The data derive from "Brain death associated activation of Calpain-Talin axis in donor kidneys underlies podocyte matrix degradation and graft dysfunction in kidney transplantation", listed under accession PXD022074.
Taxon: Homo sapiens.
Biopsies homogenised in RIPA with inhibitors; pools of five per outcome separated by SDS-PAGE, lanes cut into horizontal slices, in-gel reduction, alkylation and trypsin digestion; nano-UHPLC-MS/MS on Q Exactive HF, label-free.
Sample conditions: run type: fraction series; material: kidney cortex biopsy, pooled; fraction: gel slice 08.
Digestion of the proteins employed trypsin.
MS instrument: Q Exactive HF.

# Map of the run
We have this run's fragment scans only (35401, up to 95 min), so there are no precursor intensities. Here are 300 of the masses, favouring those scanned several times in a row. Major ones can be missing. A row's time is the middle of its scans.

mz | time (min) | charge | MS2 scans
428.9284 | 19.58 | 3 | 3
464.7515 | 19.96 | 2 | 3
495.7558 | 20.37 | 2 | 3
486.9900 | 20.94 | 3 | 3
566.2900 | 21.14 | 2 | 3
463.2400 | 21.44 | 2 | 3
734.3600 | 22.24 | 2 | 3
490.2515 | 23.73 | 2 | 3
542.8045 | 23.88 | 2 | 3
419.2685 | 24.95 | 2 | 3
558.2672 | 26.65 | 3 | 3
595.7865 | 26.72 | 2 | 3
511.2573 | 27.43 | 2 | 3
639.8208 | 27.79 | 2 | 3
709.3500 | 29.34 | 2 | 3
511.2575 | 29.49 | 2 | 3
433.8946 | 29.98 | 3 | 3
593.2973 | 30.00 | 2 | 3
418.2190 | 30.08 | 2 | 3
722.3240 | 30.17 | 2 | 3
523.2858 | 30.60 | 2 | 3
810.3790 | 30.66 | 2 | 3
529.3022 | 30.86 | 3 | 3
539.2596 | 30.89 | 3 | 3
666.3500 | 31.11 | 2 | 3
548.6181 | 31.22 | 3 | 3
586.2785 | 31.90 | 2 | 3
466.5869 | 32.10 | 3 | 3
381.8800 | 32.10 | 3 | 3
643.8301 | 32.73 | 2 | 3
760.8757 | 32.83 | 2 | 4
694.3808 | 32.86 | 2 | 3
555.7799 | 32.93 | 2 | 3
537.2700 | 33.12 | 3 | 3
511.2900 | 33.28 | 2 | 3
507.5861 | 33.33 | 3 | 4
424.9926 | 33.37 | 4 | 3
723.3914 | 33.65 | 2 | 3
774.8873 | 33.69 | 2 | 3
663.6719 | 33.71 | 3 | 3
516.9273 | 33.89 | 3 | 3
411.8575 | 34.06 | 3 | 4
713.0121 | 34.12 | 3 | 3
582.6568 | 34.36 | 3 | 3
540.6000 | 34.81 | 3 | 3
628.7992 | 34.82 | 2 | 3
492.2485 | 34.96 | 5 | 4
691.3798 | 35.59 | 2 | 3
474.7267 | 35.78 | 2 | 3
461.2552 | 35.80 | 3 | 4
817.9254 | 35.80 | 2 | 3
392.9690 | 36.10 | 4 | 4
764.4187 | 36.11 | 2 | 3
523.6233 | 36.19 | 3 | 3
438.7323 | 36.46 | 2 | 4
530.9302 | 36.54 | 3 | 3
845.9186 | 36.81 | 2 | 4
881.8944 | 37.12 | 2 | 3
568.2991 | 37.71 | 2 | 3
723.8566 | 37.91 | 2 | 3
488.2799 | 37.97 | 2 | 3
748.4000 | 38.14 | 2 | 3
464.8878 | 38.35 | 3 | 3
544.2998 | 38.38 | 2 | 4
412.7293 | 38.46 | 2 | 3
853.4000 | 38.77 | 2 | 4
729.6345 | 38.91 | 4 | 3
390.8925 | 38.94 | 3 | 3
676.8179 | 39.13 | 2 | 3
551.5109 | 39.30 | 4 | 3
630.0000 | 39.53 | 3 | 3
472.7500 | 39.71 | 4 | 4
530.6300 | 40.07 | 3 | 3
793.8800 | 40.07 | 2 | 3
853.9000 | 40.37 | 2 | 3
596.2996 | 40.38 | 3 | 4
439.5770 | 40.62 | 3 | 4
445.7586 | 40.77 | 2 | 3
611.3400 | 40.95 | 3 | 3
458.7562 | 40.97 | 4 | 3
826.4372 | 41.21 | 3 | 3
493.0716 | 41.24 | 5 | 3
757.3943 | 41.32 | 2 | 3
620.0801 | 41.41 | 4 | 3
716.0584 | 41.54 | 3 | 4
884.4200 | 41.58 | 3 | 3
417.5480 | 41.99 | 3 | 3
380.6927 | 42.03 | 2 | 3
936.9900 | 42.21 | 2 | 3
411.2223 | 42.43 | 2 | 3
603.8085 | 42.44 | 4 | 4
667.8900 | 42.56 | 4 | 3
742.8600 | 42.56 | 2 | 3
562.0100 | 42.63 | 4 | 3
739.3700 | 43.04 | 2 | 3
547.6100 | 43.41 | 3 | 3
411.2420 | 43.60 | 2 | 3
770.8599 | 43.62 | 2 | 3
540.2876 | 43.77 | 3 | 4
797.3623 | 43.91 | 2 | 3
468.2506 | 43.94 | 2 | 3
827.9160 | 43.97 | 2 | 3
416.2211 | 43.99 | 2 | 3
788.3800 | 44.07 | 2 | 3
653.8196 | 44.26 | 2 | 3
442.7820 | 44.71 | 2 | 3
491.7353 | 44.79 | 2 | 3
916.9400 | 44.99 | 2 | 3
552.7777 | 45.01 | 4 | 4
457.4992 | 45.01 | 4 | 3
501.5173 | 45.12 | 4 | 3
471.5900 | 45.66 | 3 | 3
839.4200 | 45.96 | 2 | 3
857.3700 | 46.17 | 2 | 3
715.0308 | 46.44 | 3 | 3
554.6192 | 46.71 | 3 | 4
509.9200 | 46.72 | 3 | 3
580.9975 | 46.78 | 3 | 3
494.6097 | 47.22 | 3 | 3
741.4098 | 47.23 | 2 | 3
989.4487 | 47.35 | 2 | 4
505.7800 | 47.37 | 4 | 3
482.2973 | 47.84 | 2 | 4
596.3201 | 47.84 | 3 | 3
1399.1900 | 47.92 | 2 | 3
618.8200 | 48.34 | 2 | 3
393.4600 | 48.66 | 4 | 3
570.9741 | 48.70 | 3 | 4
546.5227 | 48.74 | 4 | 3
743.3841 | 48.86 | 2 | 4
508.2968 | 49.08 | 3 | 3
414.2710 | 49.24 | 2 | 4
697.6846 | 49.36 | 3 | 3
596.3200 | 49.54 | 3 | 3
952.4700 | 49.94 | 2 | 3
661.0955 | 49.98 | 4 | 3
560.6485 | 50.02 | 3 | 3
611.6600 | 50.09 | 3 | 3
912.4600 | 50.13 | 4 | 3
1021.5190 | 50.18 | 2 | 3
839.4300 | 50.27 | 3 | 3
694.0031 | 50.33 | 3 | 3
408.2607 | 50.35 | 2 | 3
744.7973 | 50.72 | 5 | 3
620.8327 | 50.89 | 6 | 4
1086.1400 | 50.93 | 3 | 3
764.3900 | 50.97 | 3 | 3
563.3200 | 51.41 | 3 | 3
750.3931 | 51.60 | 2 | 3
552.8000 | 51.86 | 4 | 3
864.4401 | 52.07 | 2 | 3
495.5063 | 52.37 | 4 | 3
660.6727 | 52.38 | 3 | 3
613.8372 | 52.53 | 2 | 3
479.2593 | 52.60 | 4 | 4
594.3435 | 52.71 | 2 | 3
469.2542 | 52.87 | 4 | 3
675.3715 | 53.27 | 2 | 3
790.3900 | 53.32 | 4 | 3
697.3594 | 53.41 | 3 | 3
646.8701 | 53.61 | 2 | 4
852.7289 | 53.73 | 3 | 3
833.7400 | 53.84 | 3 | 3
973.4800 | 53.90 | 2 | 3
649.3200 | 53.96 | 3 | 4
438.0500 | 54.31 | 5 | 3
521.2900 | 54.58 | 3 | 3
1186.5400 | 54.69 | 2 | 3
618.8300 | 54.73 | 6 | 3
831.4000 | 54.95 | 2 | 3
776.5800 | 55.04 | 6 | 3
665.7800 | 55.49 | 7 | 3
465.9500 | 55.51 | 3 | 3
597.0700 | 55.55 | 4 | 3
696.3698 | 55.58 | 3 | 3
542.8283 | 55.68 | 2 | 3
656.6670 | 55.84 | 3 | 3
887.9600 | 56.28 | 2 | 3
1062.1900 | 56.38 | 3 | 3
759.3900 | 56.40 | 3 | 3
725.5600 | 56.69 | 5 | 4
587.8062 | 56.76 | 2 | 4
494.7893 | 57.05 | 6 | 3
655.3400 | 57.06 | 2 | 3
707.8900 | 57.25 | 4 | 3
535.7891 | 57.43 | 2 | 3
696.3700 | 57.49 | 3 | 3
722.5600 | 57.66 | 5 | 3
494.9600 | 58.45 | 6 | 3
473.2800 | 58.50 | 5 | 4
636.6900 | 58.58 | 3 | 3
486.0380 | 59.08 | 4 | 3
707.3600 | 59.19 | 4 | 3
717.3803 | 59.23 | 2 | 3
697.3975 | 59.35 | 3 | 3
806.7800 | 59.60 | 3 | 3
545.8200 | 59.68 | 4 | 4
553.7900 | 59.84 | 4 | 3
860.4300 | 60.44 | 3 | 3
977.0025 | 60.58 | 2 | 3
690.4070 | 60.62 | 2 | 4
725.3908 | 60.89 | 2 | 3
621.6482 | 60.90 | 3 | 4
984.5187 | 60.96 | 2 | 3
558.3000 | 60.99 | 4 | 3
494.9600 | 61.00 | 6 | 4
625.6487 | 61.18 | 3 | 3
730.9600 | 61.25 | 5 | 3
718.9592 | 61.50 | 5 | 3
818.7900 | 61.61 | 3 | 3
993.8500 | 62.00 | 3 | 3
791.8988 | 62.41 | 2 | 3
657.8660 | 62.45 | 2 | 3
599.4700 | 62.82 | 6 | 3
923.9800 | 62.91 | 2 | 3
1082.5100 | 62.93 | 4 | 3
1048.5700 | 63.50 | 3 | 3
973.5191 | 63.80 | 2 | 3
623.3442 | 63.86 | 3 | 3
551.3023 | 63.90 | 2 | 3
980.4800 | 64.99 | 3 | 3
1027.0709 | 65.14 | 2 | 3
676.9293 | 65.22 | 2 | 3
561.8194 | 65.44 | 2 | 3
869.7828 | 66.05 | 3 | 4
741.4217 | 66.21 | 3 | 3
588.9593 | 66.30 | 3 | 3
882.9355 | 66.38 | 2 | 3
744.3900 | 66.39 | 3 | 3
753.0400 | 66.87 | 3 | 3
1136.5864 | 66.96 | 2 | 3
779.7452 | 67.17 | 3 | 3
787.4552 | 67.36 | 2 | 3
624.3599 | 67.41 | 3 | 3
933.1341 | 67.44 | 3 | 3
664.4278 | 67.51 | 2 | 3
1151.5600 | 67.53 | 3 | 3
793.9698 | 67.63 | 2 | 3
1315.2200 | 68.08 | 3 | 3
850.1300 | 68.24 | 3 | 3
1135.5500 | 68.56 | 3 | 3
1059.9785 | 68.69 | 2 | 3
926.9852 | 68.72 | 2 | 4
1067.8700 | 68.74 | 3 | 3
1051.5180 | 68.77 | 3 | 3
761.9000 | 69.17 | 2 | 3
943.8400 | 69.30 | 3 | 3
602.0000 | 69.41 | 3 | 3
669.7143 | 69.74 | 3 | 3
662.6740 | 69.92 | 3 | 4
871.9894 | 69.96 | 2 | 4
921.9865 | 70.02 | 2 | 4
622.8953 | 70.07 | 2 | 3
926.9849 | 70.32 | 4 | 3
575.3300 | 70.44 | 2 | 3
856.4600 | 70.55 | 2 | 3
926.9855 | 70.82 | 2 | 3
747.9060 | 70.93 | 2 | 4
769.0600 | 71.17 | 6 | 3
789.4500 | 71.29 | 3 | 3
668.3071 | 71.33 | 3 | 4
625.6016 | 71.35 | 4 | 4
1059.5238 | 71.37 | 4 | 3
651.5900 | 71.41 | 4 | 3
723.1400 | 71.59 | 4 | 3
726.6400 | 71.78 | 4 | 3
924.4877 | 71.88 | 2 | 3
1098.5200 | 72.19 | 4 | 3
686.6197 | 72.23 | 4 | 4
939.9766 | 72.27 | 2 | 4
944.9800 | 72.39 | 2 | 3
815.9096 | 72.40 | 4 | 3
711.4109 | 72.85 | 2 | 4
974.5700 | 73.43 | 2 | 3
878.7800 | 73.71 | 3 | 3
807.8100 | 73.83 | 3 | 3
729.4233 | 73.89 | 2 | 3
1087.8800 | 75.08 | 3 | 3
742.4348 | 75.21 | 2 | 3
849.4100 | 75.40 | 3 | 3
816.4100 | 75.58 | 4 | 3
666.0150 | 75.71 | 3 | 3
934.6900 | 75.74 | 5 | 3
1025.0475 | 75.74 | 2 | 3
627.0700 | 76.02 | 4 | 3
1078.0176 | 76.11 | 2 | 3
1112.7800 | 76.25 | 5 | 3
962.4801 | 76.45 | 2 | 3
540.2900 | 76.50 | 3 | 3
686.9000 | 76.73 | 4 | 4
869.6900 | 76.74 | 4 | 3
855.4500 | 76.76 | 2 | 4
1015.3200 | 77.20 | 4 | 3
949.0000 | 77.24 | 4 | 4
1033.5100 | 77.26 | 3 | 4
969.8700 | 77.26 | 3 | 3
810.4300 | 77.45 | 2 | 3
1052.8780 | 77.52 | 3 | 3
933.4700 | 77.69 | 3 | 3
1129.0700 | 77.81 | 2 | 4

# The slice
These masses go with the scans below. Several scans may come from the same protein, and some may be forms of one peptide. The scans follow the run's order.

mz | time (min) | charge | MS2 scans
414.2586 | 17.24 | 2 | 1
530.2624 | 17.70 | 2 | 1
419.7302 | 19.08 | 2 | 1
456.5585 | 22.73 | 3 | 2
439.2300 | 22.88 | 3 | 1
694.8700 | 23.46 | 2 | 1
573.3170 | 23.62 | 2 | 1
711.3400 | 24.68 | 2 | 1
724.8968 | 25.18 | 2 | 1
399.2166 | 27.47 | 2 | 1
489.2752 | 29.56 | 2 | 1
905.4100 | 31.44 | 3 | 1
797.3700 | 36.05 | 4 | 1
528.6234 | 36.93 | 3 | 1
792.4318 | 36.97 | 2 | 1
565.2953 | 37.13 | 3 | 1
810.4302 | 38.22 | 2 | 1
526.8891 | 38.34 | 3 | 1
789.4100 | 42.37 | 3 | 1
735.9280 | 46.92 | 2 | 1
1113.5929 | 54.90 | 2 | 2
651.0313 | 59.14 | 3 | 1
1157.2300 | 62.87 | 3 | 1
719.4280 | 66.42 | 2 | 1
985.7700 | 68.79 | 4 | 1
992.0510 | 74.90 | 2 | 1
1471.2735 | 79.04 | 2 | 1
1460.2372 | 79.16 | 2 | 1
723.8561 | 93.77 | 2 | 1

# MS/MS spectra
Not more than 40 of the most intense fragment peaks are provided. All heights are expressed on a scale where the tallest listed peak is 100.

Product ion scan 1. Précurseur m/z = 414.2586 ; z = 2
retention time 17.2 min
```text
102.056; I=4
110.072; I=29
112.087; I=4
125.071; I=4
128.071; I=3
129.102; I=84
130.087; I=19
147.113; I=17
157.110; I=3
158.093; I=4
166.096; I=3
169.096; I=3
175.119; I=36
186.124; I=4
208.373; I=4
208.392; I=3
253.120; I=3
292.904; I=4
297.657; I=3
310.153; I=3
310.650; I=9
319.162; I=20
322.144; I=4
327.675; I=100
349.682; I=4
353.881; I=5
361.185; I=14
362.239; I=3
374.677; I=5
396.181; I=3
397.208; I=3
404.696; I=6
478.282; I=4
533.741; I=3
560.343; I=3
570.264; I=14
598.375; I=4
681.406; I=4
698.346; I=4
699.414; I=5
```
Proposed peptide: KTHVSKK
Reliability: 75%
Peak identities:
147.113	y1
362.239	y3
598.375	y5
699.414	y6
681.406	b6
129.102	y1-H2O
130.087	y1-NH3
110.072	imm(H)

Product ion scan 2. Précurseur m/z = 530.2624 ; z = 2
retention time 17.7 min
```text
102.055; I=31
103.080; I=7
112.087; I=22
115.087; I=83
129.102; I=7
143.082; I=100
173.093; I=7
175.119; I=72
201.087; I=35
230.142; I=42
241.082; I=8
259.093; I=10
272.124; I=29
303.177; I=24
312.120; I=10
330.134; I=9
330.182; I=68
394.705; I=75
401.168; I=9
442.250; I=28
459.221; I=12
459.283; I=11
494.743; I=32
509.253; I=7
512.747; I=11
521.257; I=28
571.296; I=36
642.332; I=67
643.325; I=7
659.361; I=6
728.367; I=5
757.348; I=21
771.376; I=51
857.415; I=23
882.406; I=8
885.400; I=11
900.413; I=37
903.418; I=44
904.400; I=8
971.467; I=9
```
Proposed peptide: AAEEAERQR
Reliability: 99%
Peak identities:
175.119	y1
303.177	y2
459.283	y3
659.361	y5
330.182	y5++
394.705	y6++
459.221	y7++
494.743	y8++
143.082	b2
272.124	b3
401.168	b4
757.348	b7
885.400	b8
442.250	y3-NH3
571.296	y4-NH3
642.332	y5-NH3
771.376	y6-NH3
900.413	y7-NH3
971.467	y8-NH3
115.087	a2
857.415	a8
521.257	parent-H2O++
173.093	int(AE-CO)
201.087	int(AE)
241.082	int(EE-H2O)
259.093	int(EE)
102.055	imm(E)
112.087	imm(R-NH3)

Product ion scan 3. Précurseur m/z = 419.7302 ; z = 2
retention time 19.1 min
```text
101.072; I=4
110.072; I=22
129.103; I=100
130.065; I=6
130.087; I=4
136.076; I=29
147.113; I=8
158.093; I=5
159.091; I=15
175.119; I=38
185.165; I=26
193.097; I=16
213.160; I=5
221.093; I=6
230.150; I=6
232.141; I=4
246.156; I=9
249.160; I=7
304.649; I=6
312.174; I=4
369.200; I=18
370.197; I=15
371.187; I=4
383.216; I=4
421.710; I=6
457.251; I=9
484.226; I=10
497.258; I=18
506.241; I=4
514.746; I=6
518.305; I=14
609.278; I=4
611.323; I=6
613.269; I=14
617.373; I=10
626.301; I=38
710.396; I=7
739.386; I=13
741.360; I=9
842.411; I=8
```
Proposed peptide: VLENHAR
Reliability: 99%
Peak identities:
175.119	y1
246.156	y2
383.216	y3
497.258	y4
626.301	y5
739.386	y6
370.197	y6++
213.160	b2
158.093	y1-NH3
609.278	y5-NH3
304.649	y5-H2O++
185.165	a2
110.072	imm(H)

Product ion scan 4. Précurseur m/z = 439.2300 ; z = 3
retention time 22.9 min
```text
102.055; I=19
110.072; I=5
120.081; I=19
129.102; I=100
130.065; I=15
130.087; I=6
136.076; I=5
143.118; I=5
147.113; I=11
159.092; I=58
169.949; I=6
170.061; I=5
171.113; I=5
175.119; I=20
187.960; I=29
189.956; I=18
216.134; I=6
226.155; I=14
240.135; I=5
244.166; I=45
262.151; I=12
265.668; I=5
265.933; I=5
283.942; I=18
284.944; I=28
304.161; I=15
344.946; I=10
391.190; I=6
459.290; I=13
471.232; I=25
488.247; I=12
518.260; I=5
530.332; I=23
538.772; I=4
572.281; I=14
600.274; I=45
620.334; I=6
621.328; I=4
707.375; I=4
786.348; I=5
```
Proposed peptide: NRAEEWASKPK
Reliability: 99%
Peak identities:
147.113	y1
244.166	y2
459.290	y4
530.332	y5
265.668	y5++
471.232	b4
600.274	b5
786.348	b6
129.102	y1-H2O
130.087	y1-NH3
226.155	y2-H2O
572.281	a5
102.055	imm(E)
159.092	imm(W)

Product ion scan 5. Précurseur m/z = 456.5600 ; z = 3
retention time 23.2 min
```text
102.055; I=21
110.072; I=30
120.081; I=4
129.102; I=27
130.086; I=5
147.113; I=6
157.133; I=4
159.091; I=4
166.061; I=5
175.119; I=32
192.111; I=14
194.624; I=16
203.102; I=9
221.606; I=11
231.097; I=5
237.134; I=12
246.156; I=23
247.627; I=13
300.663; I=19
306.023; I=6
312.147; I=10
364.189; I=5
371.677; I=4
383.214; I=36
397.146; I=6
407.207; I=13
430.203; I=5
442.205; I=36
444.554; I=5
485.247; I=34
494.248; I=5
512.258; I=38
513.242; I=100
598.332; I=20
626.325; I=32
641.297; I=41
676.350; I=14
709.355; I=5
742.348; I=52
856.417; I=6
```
Proposed peptide: (+42.01)-RDQALTEEHAR
Reliability: 80%
Peak identities:
175.119	y1
246.156	y2
383.214	y3
192.111	y3++
512.258	y4
641.297	y5
742.348	y6
371.677	y6++
442.205	b3
221.606	b3++
513.242	b4
626.325	b5
364.189	b6++
856.417	b7
494.248	y4-H2O
247.627	y4-H2O++
312.147	y5-H2O++
485.247	a4
598.332	a5
203.102	int(TE-CO)
231.097	int(TE)
102.055	imm(E)
110.072	imm(H)

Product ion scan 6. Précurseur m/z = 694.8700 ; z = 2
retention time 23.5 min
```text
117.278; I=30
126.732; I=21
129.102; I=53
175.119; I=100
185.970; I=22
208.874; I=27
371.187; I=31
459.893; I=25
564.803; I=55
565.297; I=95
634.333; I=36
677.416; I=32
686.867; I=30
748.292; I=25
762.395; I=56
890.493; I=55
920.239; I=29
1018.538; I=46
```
Proposed peptide: LEQQKQTVQMR
Reliability: 99%
Peak identities:
175.119	y1
634.333	y5
762.395	y6
890.493	y7
1018.538	y8
371.187	b3
564.803	y9-H2O++
565.297	y9-NH3++

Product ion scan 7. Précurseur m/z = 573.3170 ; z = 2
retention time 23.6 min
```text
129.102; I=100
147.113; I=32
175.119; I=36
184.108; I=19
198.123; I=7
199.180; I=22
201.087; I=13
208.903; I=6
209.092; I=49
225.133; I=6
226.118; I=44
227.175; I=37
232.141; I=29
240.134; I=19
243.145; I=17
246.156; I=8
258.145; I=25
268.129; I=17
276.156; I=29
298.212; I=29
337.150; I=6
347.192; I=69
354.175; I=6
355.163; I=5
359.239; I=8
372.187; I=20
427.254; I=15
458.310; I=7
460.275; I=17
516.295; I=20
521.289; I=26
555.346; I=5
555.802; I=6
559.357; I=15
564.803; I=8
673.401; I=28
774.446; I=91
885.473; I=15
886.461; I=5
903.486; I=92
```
Proposed peptide: NKETNTVLAR
Reliability: 99%
Peak identities:
175.119	y1
246.156	y2
359.239	y3
458.310	y4
559.357	y5
673.401	y6
774.446	y7
903.486	y8
516.295	y9++
243.145	b2
372.187	b3
885.473	y8-H2O
886.461	y8-NH3
225.133	b2-H2O
226.118	b2-NH3
354.175	b3-H2O
355.163	b3-NH3
564.803	parent-NH3++
240.134	int(KE-H2O)
258.145	int(KE)

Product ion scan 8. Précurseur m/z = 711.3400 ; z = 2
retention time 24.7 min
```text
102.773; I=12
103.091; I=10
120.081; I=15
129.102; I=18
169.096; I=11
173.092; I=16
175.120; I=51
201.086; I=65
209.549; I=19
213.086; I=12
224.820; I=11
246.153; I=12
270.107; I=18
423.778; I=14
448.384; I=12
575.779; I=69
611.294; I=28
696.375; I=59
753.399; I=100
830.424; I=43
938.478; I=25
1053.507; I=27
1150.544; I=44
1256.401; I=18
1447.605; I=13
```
Proposed peptide: AEAPDGQGPGPQAAR
Reliability: 99%
Peak identities:
175.120	y1
246.153	y2
696.375	y7
753.399	y8
938.478	y10
1053.507	y11
1150.544	y12
575.779	y12++
611.294	y13++
201.086	b2
173.092	a2
169.096	int(AP)
213.086	int(PD)
270.107	int(PDG)

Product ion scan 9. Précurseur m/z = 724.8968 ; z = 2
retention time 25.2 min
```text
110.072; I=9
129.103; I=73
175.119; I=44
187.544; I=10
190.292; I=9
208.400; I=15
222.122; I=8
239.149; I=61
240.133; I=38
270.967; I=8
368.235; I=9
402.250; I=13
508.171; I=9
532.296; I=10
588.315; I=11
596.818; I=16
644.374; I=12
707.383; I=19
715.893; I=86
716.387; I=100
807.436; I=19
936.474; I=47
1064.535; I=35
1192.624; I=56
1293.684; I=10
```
Proposed peptide: QKKQEYLEVQR
Reliability: 99%
Peak identities:
175.119	y1
402.250	y3
644.374	y5
807.436	y6
936.474	y7
1064.535	y8
1192.624	y9
596.818	y9++
588.315	y9-NH3++
239.149	b2-H2O
240.133	b2-NH3
368.235	b3-NH3
715.893	parent-H2O++
716.387	parent-NH3++

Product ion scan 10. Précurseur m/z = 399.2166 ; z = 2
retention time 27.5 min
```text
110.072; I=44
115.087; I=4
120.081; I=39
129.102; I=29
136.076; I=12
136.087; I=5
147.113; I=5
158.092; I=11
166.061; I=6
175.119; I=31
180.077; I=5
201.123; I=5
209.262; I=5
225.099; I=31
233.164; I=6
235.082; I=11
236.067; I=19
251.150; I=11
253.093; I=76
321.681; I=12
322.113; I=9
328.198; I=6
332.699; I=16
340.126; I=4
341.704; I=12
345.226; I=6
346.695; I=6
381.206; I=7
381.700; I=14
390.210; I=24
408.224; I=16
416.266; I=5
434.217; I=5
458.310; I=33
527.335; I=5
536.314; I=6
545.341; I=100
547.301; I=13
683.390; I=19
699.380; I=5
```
Proposed peptide: DHSLLGR
Reliability: 98%
Peak identities:
175.119	y1
345.226	y3
458.310	y4
545.341	y5
341.704	y6++
253.093	b2
340.126	b3
158.092	y1-NH3
328.198	y3-NH3
527.335	y5-H2O
332.699	y6-H2O++
235.082	b2-H2O
322.113	b3-H2O
225.099	a2
390.210	parent-H2O++
201.123	int(SL)
110.072	imm(H)

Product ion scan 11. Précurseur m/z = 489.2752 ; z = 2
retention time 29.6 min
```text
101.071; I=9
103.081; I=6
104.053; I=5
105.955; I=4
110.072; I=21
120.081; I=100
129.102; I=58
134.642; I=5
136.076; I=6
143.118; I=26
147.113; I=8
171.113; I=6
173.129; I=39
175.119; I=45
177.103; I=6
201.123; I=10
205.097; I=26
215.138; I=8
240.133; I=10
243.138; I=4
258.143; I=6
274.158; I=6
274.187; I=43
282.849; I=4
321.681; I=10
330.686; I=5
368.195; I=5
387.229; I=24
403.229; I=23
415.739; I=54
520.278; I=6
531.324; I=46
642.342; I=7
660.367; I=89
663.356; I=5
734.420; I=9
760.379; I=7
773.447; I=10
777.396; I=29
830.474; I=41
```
Proposed peptide: FGIEKEVR
Reliability: 99%
Peak identities:
175.119	y1
274.187	y2
403.229	y3
531.324	y4
660.367	y5
330.686	y5++
773.447	y6
387.229	y6++
830.474	y7
415.739	y7++
205.097	b2
321.681	y5-H2O++
177.103	a2
143.118	int(GI-CO)
171.113	int(GI)
240.133	int(EK-H2O)
258.143	int(EK)
120.081	imm(F)

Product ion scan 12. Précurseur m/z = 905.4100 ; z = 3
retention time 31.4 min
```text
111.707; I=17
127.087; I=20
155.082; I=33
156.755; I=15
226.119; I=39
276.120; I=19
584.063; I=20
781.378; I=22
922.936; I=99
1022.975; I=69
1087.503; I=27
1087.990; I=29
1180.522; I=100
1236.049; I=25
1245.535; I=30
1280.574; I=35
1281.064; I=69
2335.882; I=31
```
Proposed peptide: GPAEGEEAEPADRSQESSTLEGGPSAR
Reliability: 90%
Peak identities:
781.378	y15++
922.936	y18++
1022.975	y20++
1087.503	y21++
1180.522	y23++
1280.574	y25++
155.082	b2
226.119	b3
1236.049	y24-H2O++
127.087	a2
276.120	int(SST)

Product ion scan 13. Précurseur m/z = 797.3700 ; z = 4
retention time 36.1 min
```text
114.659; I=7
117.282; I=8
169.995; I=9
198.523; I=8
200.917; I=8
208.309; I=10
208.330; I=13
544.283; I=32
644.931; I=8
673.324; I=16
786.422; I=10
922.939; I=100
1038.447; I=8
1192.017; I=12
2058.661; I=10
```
Proposed peptide: EWRGPAEGEEAEPADRSQESSTLEGGPSAR as its M+1 isotope
Reliability: 60%
Peak identities:
544.283	y6
673.324	y7
786.422	y8
922.939	y18++
1192.017	b22-NH3++

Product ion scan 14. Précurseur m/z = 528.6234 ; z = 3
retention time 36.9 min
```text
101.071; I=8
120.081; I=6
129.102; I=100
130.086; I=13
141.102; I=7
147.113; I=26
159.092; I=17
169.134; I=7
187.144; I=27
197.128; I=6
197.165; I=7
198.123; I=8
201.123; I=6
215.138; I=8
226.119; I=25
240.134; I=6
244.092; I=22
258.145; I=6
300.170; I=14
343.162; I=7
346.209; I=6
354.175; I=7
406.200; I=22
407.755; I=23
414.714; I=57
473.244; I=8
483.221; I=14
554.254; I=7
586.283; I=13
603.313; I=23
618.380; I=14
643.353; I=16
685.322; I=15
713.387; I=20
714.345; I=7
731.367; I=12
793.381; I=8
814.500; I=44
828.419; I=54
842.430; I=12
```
Proposed peptide: WKQLSLPQQEAQK
Reliability: 99%
Peak identities:
147.113	y1
346.209	y3
603.313	y5
731.367	y6
828.419	y7
414.714	y7++
643.353	b5
129.102	y1-H2O
130.086	y1-NH3
258.145	y2-NH3
586.283	y5-NH3
714.345	y6-NH3
406.200	y7-NH3++
354.175	int(PQQ)
483.221	int(PQQE)
554.254	int(PQQEA)
101.071	imm(Q)
159.092	imm(W)

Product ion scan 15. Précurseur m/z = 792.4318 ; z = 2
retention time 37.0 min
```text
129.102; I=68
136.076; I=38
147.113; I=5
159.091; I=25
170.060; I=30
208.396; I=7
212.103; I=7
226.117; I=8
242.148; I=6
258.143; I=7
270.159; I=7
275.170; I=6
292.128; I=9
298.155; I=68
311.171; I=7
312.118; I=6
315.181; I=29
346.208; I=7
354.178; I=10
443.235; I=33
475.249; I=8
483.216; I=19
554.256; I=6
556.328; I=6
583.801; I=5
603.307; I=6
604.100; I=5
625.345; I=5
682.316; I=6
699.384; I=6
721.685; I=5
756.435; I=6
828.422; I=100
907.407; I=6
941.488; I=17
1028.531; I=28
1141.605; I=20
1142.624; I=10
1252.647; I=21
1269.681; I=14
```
Same neutral mass as scan 14, in a different charge state and at about the same time. Recurring here: that scan's y1, y3, y5 and y7.
Proposed peptide: WKQLSLPQQEAQK
Reliability: 99%
Peak identities:
147.113	y1
275.170	y2
346.208	y3
475.249	y4
603.307	y5
828.422	y7
941.488	y8
1028.531	y9
1141.605	y10
1269.681	y11
699.384	y12++
315.181	b2
443.235	b3
556.328	b4
756.435	b6
129.102	y1-H2O
258.143	y2-NH3
1252.647	y11-NH3
298.155	b2-NH3
625.345	b5-H2O
226.117	int(PQ)
242.148	int(QL)
354.178	int(PQQ)
483.216	int(PQQE)
554.256	int(PQQEA)
682.316	int(PQQEAQ)
159.091	imm(W)

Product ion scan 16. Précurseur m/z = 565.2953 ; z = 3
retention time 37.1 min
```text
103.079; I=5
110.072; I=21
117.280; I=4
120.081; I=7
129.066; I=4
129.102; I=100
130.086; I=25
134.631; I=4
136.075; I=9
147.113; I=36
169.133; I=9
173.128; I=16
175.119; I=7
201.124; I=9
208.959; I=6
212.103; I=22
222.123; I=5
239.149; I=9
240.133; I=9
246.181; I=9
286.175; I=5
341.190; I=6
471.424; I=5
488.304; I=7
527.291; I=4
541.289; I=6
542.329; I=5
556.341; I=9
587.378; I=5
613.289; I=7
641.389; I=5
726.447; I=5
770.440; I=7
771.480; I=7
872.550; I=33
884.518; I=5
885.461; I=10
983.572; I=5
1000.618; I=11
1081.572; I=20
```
Proposed peptide: ISSNPNPVVQMSVGHK
Reliability: 90%
Peak identities:
147.113	y1
341.190	y3
527.291	y5
885.461	y8
1081.572	y10
541.289	y10++
201.124	b2
613.289	b6
129.102	y1-H2O
130.086	y1-NH3
173.128	a2
110.072	imm(H)

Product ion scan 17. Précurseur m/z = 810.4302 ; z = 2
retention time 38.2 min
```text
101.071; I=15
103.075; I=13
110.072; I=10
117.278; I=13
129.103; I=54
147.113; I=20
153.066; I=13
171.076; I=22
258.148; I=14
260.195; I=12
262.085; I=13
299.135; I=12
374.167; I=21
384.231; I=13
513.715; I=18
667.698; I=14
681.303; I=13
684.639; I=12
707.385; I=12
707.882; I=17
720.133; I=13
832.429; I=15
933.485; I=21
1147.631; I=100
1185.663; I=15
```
Proposed peptide: STQGVTLTDLKEAEK
Reliability: 90%
Peak identities:
147.113	y1
832.429	y7
933.485	y8
1147.631	y10
374.167	b4
129.103	y1-H2O
258.148	y2-H2O
707.385	y13-H2O++
707.882	y13-NH3++
171.076	b2-H2O
299.135	b3-H2O
101.071	imm(Q)

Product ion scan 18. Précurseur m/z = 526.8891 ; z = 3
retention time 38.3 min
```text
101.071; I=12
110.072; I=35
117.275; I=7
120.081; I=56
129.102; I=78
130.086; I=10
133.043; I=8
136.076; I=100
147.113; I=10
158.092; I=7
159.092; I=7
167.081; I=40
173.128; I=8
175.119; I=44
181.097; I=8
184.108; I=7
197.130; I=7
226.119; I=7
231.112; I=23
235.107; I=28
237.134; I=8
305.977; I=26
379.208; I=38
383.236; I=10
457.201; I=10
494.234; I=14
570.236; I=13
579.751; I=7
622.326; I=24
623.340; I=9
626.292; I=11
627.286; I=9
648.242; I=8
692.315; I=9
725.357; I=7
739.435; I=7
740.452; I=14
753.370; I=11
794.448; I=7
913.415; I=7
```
Proposed peptide: QMYQDC(+57.02)MKDFGR
Reliability: 99%
Peak identities:
175.119	y1
379.208	y3
494.234	y4
622.326	y5
753.370	y6
913.415	y7
457.201	y7++
158.092	y1-NH3
570.236	y9-NH3++
648.242	b5-H2O
101.071	a1
120.081	imm(F)
133.043	imm(C(cam))
136.076	imm(Y)

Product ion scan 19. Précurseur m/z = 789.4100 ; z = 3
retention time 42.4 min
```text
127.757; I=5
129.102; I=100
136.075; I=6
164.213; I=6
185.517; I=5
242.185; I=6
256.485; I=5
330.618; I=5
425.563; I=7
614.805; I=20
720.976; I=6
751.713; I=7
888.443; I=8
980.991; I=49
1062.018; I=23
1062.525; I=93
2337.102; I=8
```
Proposed peptide: KISSNPNPVVQMSVGHKAQESK as its M+1 isotope
Reliability: 50%
Peak identities:
1062.525	y20++
242.185	b2
129.102	y1-H2O

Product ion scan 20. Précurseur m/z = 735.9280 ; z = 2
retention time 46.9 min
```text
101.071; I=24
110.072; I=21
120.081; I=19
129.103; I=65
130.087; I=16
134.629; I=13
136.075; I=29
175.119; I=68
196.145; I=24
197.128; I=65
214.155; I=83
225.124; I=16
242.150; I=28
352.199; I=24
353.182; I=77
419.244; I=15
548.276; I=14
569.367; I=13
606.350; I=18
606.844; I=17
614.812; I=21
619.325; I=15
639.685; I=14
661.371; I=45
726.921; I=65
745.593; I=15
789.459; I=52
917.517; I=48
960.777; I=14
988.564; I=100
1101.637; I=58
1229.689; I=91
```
Proposed peptide: QIQLAQKLEIMR
Reliability: 99%
Peak identities:
175.119	y1
419.244	y3
548.276	y4
661.371	y5
789.459	y6
917.517	y7
988.564	y8
1101.637	y9
1229.689	y10
242.150	b2
606.350	y10-H2O++
606.844	y10-NH3++
225.124	b2-NH3
352.199	b3-H2O
353.182	b3-NH3
101.071	a1
214.155	a2
726.921	parent-H2O++

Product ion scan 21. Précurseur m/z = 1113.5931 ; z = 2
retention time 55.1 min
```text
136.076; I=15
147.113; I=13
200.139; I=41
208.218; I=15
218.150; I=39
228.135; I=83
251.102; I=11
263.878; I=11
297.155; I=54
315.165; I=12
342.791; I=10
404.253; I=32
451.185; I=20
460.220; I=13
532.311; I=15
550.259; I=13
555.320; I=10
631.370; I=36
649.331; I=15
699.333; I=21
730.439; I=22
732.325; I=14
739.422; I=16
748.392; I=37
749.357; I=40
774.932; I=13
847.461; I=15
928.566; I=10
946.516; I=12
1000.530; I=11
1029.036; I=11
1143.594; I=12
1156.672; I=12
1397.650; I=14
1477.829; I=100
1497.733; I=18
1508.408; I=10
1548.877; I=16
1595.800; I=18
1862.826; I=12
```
Proposed peptide: NLSYEAAPSHEVVVVVQSVAK
Reliability: 99%
Peak identities:
147.113	y1
218.150	y2
404.253	y4
532.311	y5
631.370	y6
730.439	y7
928.566	y9
1156.672	y11
1477.829	y14
739.422	y14++
1548.877	y15
774.932	y15++
228.135	b2
315.165	b3
749.357	b7
1397.650	b13
699.333	b13++
1595.800	b15
297.155	b3-H2O
460.220	b4-H2O
732.325	b7-NH3
200.139	a2
251.102	int(SY)
550.259	int(PSHEV)
649.331	int(PSHEVV)
136.076	imm(Y)

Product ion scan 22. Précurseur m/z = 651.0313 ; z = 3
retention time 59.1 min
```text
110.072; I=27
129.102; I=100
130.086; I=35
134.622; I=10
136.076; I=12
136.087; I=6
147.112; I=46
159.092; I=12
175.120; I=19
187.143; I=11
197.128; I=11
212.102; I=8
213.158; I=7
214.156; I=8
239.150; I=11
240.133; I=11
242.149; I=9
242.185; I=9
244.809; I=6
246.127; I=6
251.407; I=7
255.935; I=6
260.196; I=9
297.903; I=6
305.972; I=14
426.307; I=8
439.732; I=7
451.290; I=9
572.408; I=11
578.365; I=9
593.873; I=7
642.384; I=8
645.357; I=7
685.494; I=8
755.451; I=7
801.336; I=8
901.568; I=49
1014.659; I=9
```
Proposed peptide: QKDYETATLSEIKALLK
Reliability: 99%
Peak identities:
147.112	y1
260.196	y2
187.143	y3++
572.408	y5
685.494	y6
901.568	y8
451.290	y8++
1014.659	y9
593.873	y11++
129.102	y1-H2O
130.086	y1-NH3
242.185	y2-H2O
426.307	y4-H2O
239.150	b2-H2O
240.133	b2-NH3
645.357	parent-NH3+++
136.076	imm(Y)

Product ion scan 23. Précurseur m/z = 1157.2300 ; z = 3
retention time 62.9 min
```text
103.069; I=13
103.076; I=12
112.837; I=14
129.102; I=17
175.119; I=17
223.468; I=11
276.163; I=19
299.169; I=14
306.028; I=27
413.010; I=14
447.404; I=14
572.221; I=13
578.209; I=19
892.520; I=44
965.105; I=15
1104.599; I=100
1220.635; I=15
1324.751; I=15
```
Proposed peptide: EGAEGQIVLSGDSGKATEGPFAM(+15.99)DPDSGFLLVTR as its M+2 isotope
Reliability: 50%
Could also be: EGAEGQIVLSGDSGKATEGP(+15.99)FAMDPDSGFLLVTR as its M+2 isotope - 5%
Peak identities for the first candidate:
175.119	y1
276.163	y2
892.520	y8
1104.599	y10
572.221	b6
299.169	int(GQI)

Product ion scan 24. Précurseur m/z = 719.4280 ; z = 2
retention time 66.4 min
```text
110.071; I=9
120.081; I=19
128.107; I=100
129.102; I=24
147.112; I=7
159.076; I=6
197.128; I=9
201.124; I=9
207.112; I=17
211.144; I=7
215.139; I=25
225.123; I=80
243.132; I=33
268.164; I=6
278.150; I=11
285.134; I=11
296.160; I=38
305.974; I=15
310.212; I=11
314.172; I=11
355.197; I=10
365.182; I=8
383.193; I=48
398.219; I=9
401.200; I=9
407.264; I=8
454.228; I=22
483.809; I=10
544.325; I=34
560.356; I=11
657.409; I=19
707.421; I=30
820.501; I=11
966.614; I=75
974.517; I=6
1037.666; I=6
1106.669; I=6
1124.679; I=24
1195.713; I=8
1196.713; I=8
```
Proposed peptide: (+42.01)-LSASAPLVIHFLK
Reliability: 85%
Peak identities:
147.112	y1
407.264	y3
544.325	y4
657.409	y5
966.614	y8
483.809	y8++
1037.666	y9
1124.679	y10
1195.713	y11
243.132	b2
314.172	b3
401.200	b4
129.102	y1-H2O
1106.669	y10-H2O
225.123	b2-H2O
296.160	b3-H2O
383.193	b4-H2O
454.228	b5-H2O
128.107	a1
215.139	a2
159.076	int(SA)
211.144	int(PL)
285.134	int(HF)
310.212	int(PLV)
398.219	int(IHF)
560.356	int(PLVIH)
707.421	int(PLVIHF)
110.071	imm(H)
120.081	imm(F)
1196.713	y11 13C

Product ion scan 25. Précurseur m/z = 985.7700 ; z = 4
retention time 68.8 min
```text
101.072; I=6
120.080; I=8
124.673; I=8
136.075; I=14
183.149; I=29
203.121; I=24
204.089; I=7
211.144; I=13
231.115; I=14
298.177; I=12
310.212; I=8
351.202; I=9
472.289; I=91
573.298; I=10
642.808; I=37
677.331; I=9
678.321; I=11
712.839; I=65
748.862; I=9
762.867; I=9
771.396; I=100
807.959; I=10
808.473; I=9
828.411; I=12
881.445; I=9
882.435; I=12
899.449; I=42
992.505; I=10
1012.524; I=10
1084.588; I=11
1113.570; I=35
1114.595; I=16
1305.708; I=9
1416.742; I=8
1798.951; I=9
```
Proposed peptide: VMPPPKLDQESYEASVPISAPAGSFLLTIQPSDPISR as its M+2 isotope
Reliability: 60%
Peak identities:
472.289	y4
771.396	y7
899.449	y8
1012.524	y9
1113.570	y10
1798.951	y17
231.115	b2
881.445	y8-H2O
882.435	y8-NH3
748.862	b13-H2O++
203.121	a2
310.212	int(VPI)
573.298	int(PAGSFL)
120.080	imm(F)
136.075	imm(Y)

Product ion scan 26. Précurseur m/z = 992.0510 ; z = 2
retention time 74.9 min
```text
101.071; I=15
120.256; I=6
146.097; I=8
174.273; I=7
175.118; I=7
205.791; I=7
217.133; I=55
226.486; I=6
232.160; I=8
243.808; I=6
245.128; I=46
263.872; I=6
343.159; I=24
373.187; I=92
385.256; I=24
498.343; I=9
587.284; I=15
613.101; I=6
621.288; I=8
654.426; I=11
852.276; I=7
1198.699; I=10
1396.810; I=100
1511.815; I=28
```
Proposed peptide: (+26.02)-AFQVDPTSGSVTLGVLPLR
Reliability: 85%
Peak identities:
175.118	y1
385.256	y3
498.343	y4
654.426	y6
1198.699	y12
1396.810	y14
1511.815	y15
245.128	b2
373.187	b3
587.284	b5
217.133	a2
343.159	int(QVD)
101.071	imm(Q)

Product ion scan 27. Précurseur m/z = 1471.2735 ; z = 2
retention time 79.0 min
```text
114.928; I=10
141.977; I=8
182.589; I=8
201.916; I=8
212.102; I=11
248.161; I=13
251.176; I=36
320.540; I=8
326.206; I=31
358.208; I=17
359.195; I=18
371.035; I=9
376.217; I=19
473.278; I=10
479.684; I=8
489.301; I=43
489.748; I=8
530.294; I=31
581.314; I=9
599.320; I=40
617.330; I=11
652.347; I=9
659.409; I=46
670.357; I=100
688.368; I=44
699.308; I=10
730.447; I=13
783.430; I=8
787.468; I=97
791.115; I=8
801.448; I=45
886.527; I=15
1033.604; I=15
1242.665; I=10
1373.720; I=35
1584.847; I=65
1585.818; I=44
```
Proposed peptide: (+42.01)-LLGFGSALLDNVDPNPENFVGAGIIQTK
Reliability: 90%
Peak identities:
248.161	y2
376.217	y3
489.301	y4
659.409	y6
730.447	y7
787.468	y8
886.527	y9
1033.604	y10
1373.720	y13
1584.847	y15
326.206	b3
473.278	b4
530.294	b5
617.330	b6
688.368	b7
801.448	b8
1242.665	b12
358.208	y3-H2O
359.195	y3-NH3
251.176	b2-H2O
599.320	b6-H2O
670.357	b7-H2O
783.430	b8-H2O
212.102	int(PN)
699.308	int(PNPENF)

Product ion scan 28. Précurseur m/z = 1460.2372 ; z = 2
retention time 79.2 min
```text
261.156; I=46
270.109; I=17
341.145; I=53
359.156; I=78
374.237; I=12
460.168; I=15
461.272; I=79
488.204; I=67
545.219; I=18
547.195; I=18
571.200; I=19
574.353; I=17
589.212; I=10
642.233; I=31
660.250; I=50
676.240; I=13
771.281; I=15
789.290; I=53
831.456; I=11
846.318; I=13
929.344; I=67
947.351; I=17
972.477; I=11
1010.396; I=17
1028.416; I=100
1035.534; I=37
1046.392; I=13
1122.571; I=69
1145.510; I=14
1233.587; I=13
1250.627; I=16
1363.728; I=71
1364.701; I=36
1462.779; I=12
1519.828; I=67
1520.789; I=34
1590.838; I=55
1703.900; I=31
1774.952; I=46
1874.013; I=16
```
Proposed peptide: (+42.01)-ASSAEGDEGTVVALAGVLQSGFQELSLNK
Reliability: 99%
Peak identities:
261.156	y2
374.237	y3
461.272	y4
574.353	y5
831.456	y7
1035.534	y9
1122.571	y10
1250.627	y11
1363.728	y12
1462.779	y13
1519.828	y14
1590.838	y15
1703.900	y16
1774.952	y17
1874.013	y18
359.156	b4
488.204	b5
545.219	b6
660.250	b7
789.290	b8
846.318	b9
947.351	b10
1145.510	b12
1233.587	y11-NH3
270.109	b3-H2O
341.145	b4-H2O
642.233	b7-H2O
771.281	b8-H2O
929.344	b10-H2O
1028.416	b11-H2O

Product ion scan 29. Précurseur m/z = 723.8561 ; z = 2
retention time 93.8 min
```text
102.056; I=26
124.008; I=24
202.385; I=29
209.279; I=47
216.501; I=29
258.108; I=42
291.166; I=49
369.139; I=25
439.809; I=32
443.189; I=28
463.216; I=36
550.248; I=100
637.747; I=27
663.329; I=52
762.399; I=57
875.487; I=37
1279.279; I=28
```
Proposed peptide: EGAEGQIVLSGDSGK
Reliability: 99%
Peak identities:
291.166	y3
463.216	y5
550.248	y6
663.329	y7
762.399	y8
875.487	y9
258.108	b3
369.139	b4-H2O
102.056	a1

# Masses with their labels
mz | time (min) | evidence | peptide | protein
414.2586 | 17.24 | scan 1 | KTHVSKK (uncertain) | ESYT2, if the peptide is right
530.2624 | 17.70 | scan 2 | AAEEAERQR | HGS
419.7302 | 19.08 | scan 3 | VLENHAR | SEC31A
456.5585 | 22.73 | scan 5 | (+42.01)-RDQALTEEHAR (uncertain) | ACTN1, if the peptide is right
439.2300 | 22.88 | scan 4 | NRAEEWASKPK | IRF2BPL
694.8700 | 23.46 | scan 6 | LEQQKQTVQMR | HGS
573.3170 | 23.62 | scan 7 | NKETNTVLAR | REPS1
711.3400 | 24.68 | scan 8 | AEAPDGQGPGPQAAR | PPP1R12C
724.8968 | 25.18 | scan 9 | QKKQEYLEVQR | HGS
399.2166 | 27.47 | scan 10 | DHSLLGR | IRF2BPL (or a close relative)
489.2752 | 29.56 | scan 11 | FGIEKEVR | HGS
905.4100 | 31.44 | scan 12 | GPAEGEEAEPADRSQESSTLEGGPSAR | PPP1R12C
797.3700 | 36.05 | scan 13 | EWRGPAEGEEAEPADRSQESSTLEGGPSAR as its M+1 isotope (uncertain) | PPP1R12C, if the peptide is right
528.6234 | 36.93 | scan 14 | WKQLSLPQQEAQK | AP2A1
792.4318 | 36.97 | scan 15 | WKQLSLPQQEAQK | AP2A1
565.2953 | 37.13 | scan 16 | ISSNPNPVVQMSVGHK | ESYT2
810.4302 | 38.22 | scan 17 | STQGVTLTDLKEAEK | PPP1R12C
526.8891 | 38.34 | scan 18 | QMYQDC(+57.02)MKDFGR | IRF2BPL
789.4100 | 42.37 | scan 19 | KISSNPNPVVQMSVGHKAQESK as its M+1 isotope (uncertain) | ESYT2, if the peptide is right
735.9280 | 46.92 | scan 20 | QIQLAQKLEIMR | HGS
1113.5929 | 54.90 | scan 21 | NLSYEAAPSHEVVVVVQSVAK | CDH16
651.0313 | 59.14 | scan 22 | QKDYETATLSEIKALLK | ACTN1
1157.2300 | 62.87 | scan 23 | EGAEGQIVLSGDSGKATEGPFAM(+15.99)DPDSGFLLVTR as its M+2 isotope (uncertain) | CDH16, if the peptide is right
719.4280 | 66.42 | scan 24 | (+42.01)-LSASAPLVIHFLK | CDH16
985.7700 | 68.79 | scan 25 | VMPPPKLDQESYEASVPISAPAGSFLLTIQPSDPISR as its M+2 isotope (uncertain) | CDH16, if the peptide is right
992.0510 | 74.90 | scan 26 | (+26.02)-AFQVDPTSGSVTLGVLPLR | CDH16
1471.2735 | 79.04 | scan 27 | (+42.01)-LLGFGSALLDNVDPNPENFVGAGIIQTK | AP2A1
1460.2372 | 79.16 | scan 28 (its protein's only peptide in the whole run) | (+42.01)-ASSAEGDEGTVVALAGVLQSGFQELSLNK | LPCAT3 (rests on one peptide)
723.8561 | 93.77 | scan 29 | EGAEGQIVLSGDSGK | CDH16

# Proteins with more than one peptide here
- Scans 2, 6, 9, 11 and 20: 5 peptides of Hepatocyte growth factor-regulated tyrosine kinase substrate (HGS, O14964). These scans cover residues 203-210, 498-529 and 547-557 of its 777 residues.
- Scans 4, 10 and 18: 3 peptides of Probable E3 ubiquitin-protein ligase IRF2BPL (IRF2BPL, Q9H1B7). These scans cover residues 363-373, 395-401 and 440-451 of its 796 residues. 1 of the peptides could also come from a close relative.
- Scans 8, 12 and 17: 3 peptides of Protein phosphatase 1 regulatory subunit 12C (PPP1R12C, Q9BZL4). These scans cover residues 559-573, 609-623 and 634-660 of its 782 residues. Scan 13 may belong here too.
- Scans 14, 15 and 27: 2 peptides of AP-2 complex subunit alpha-1 (AP2A1, O95782). These scans cover residues 879-891 and 908-935 of its 977 residues.
- Scans 21, 24, 26 and 29: 4 peptides of Cadherin-16 (CDH16, O75309). These scans cover residues 49-63, 390-408, 517-537 and 646-658 of its 829 residues. Scans 23 and 25 may belong here too.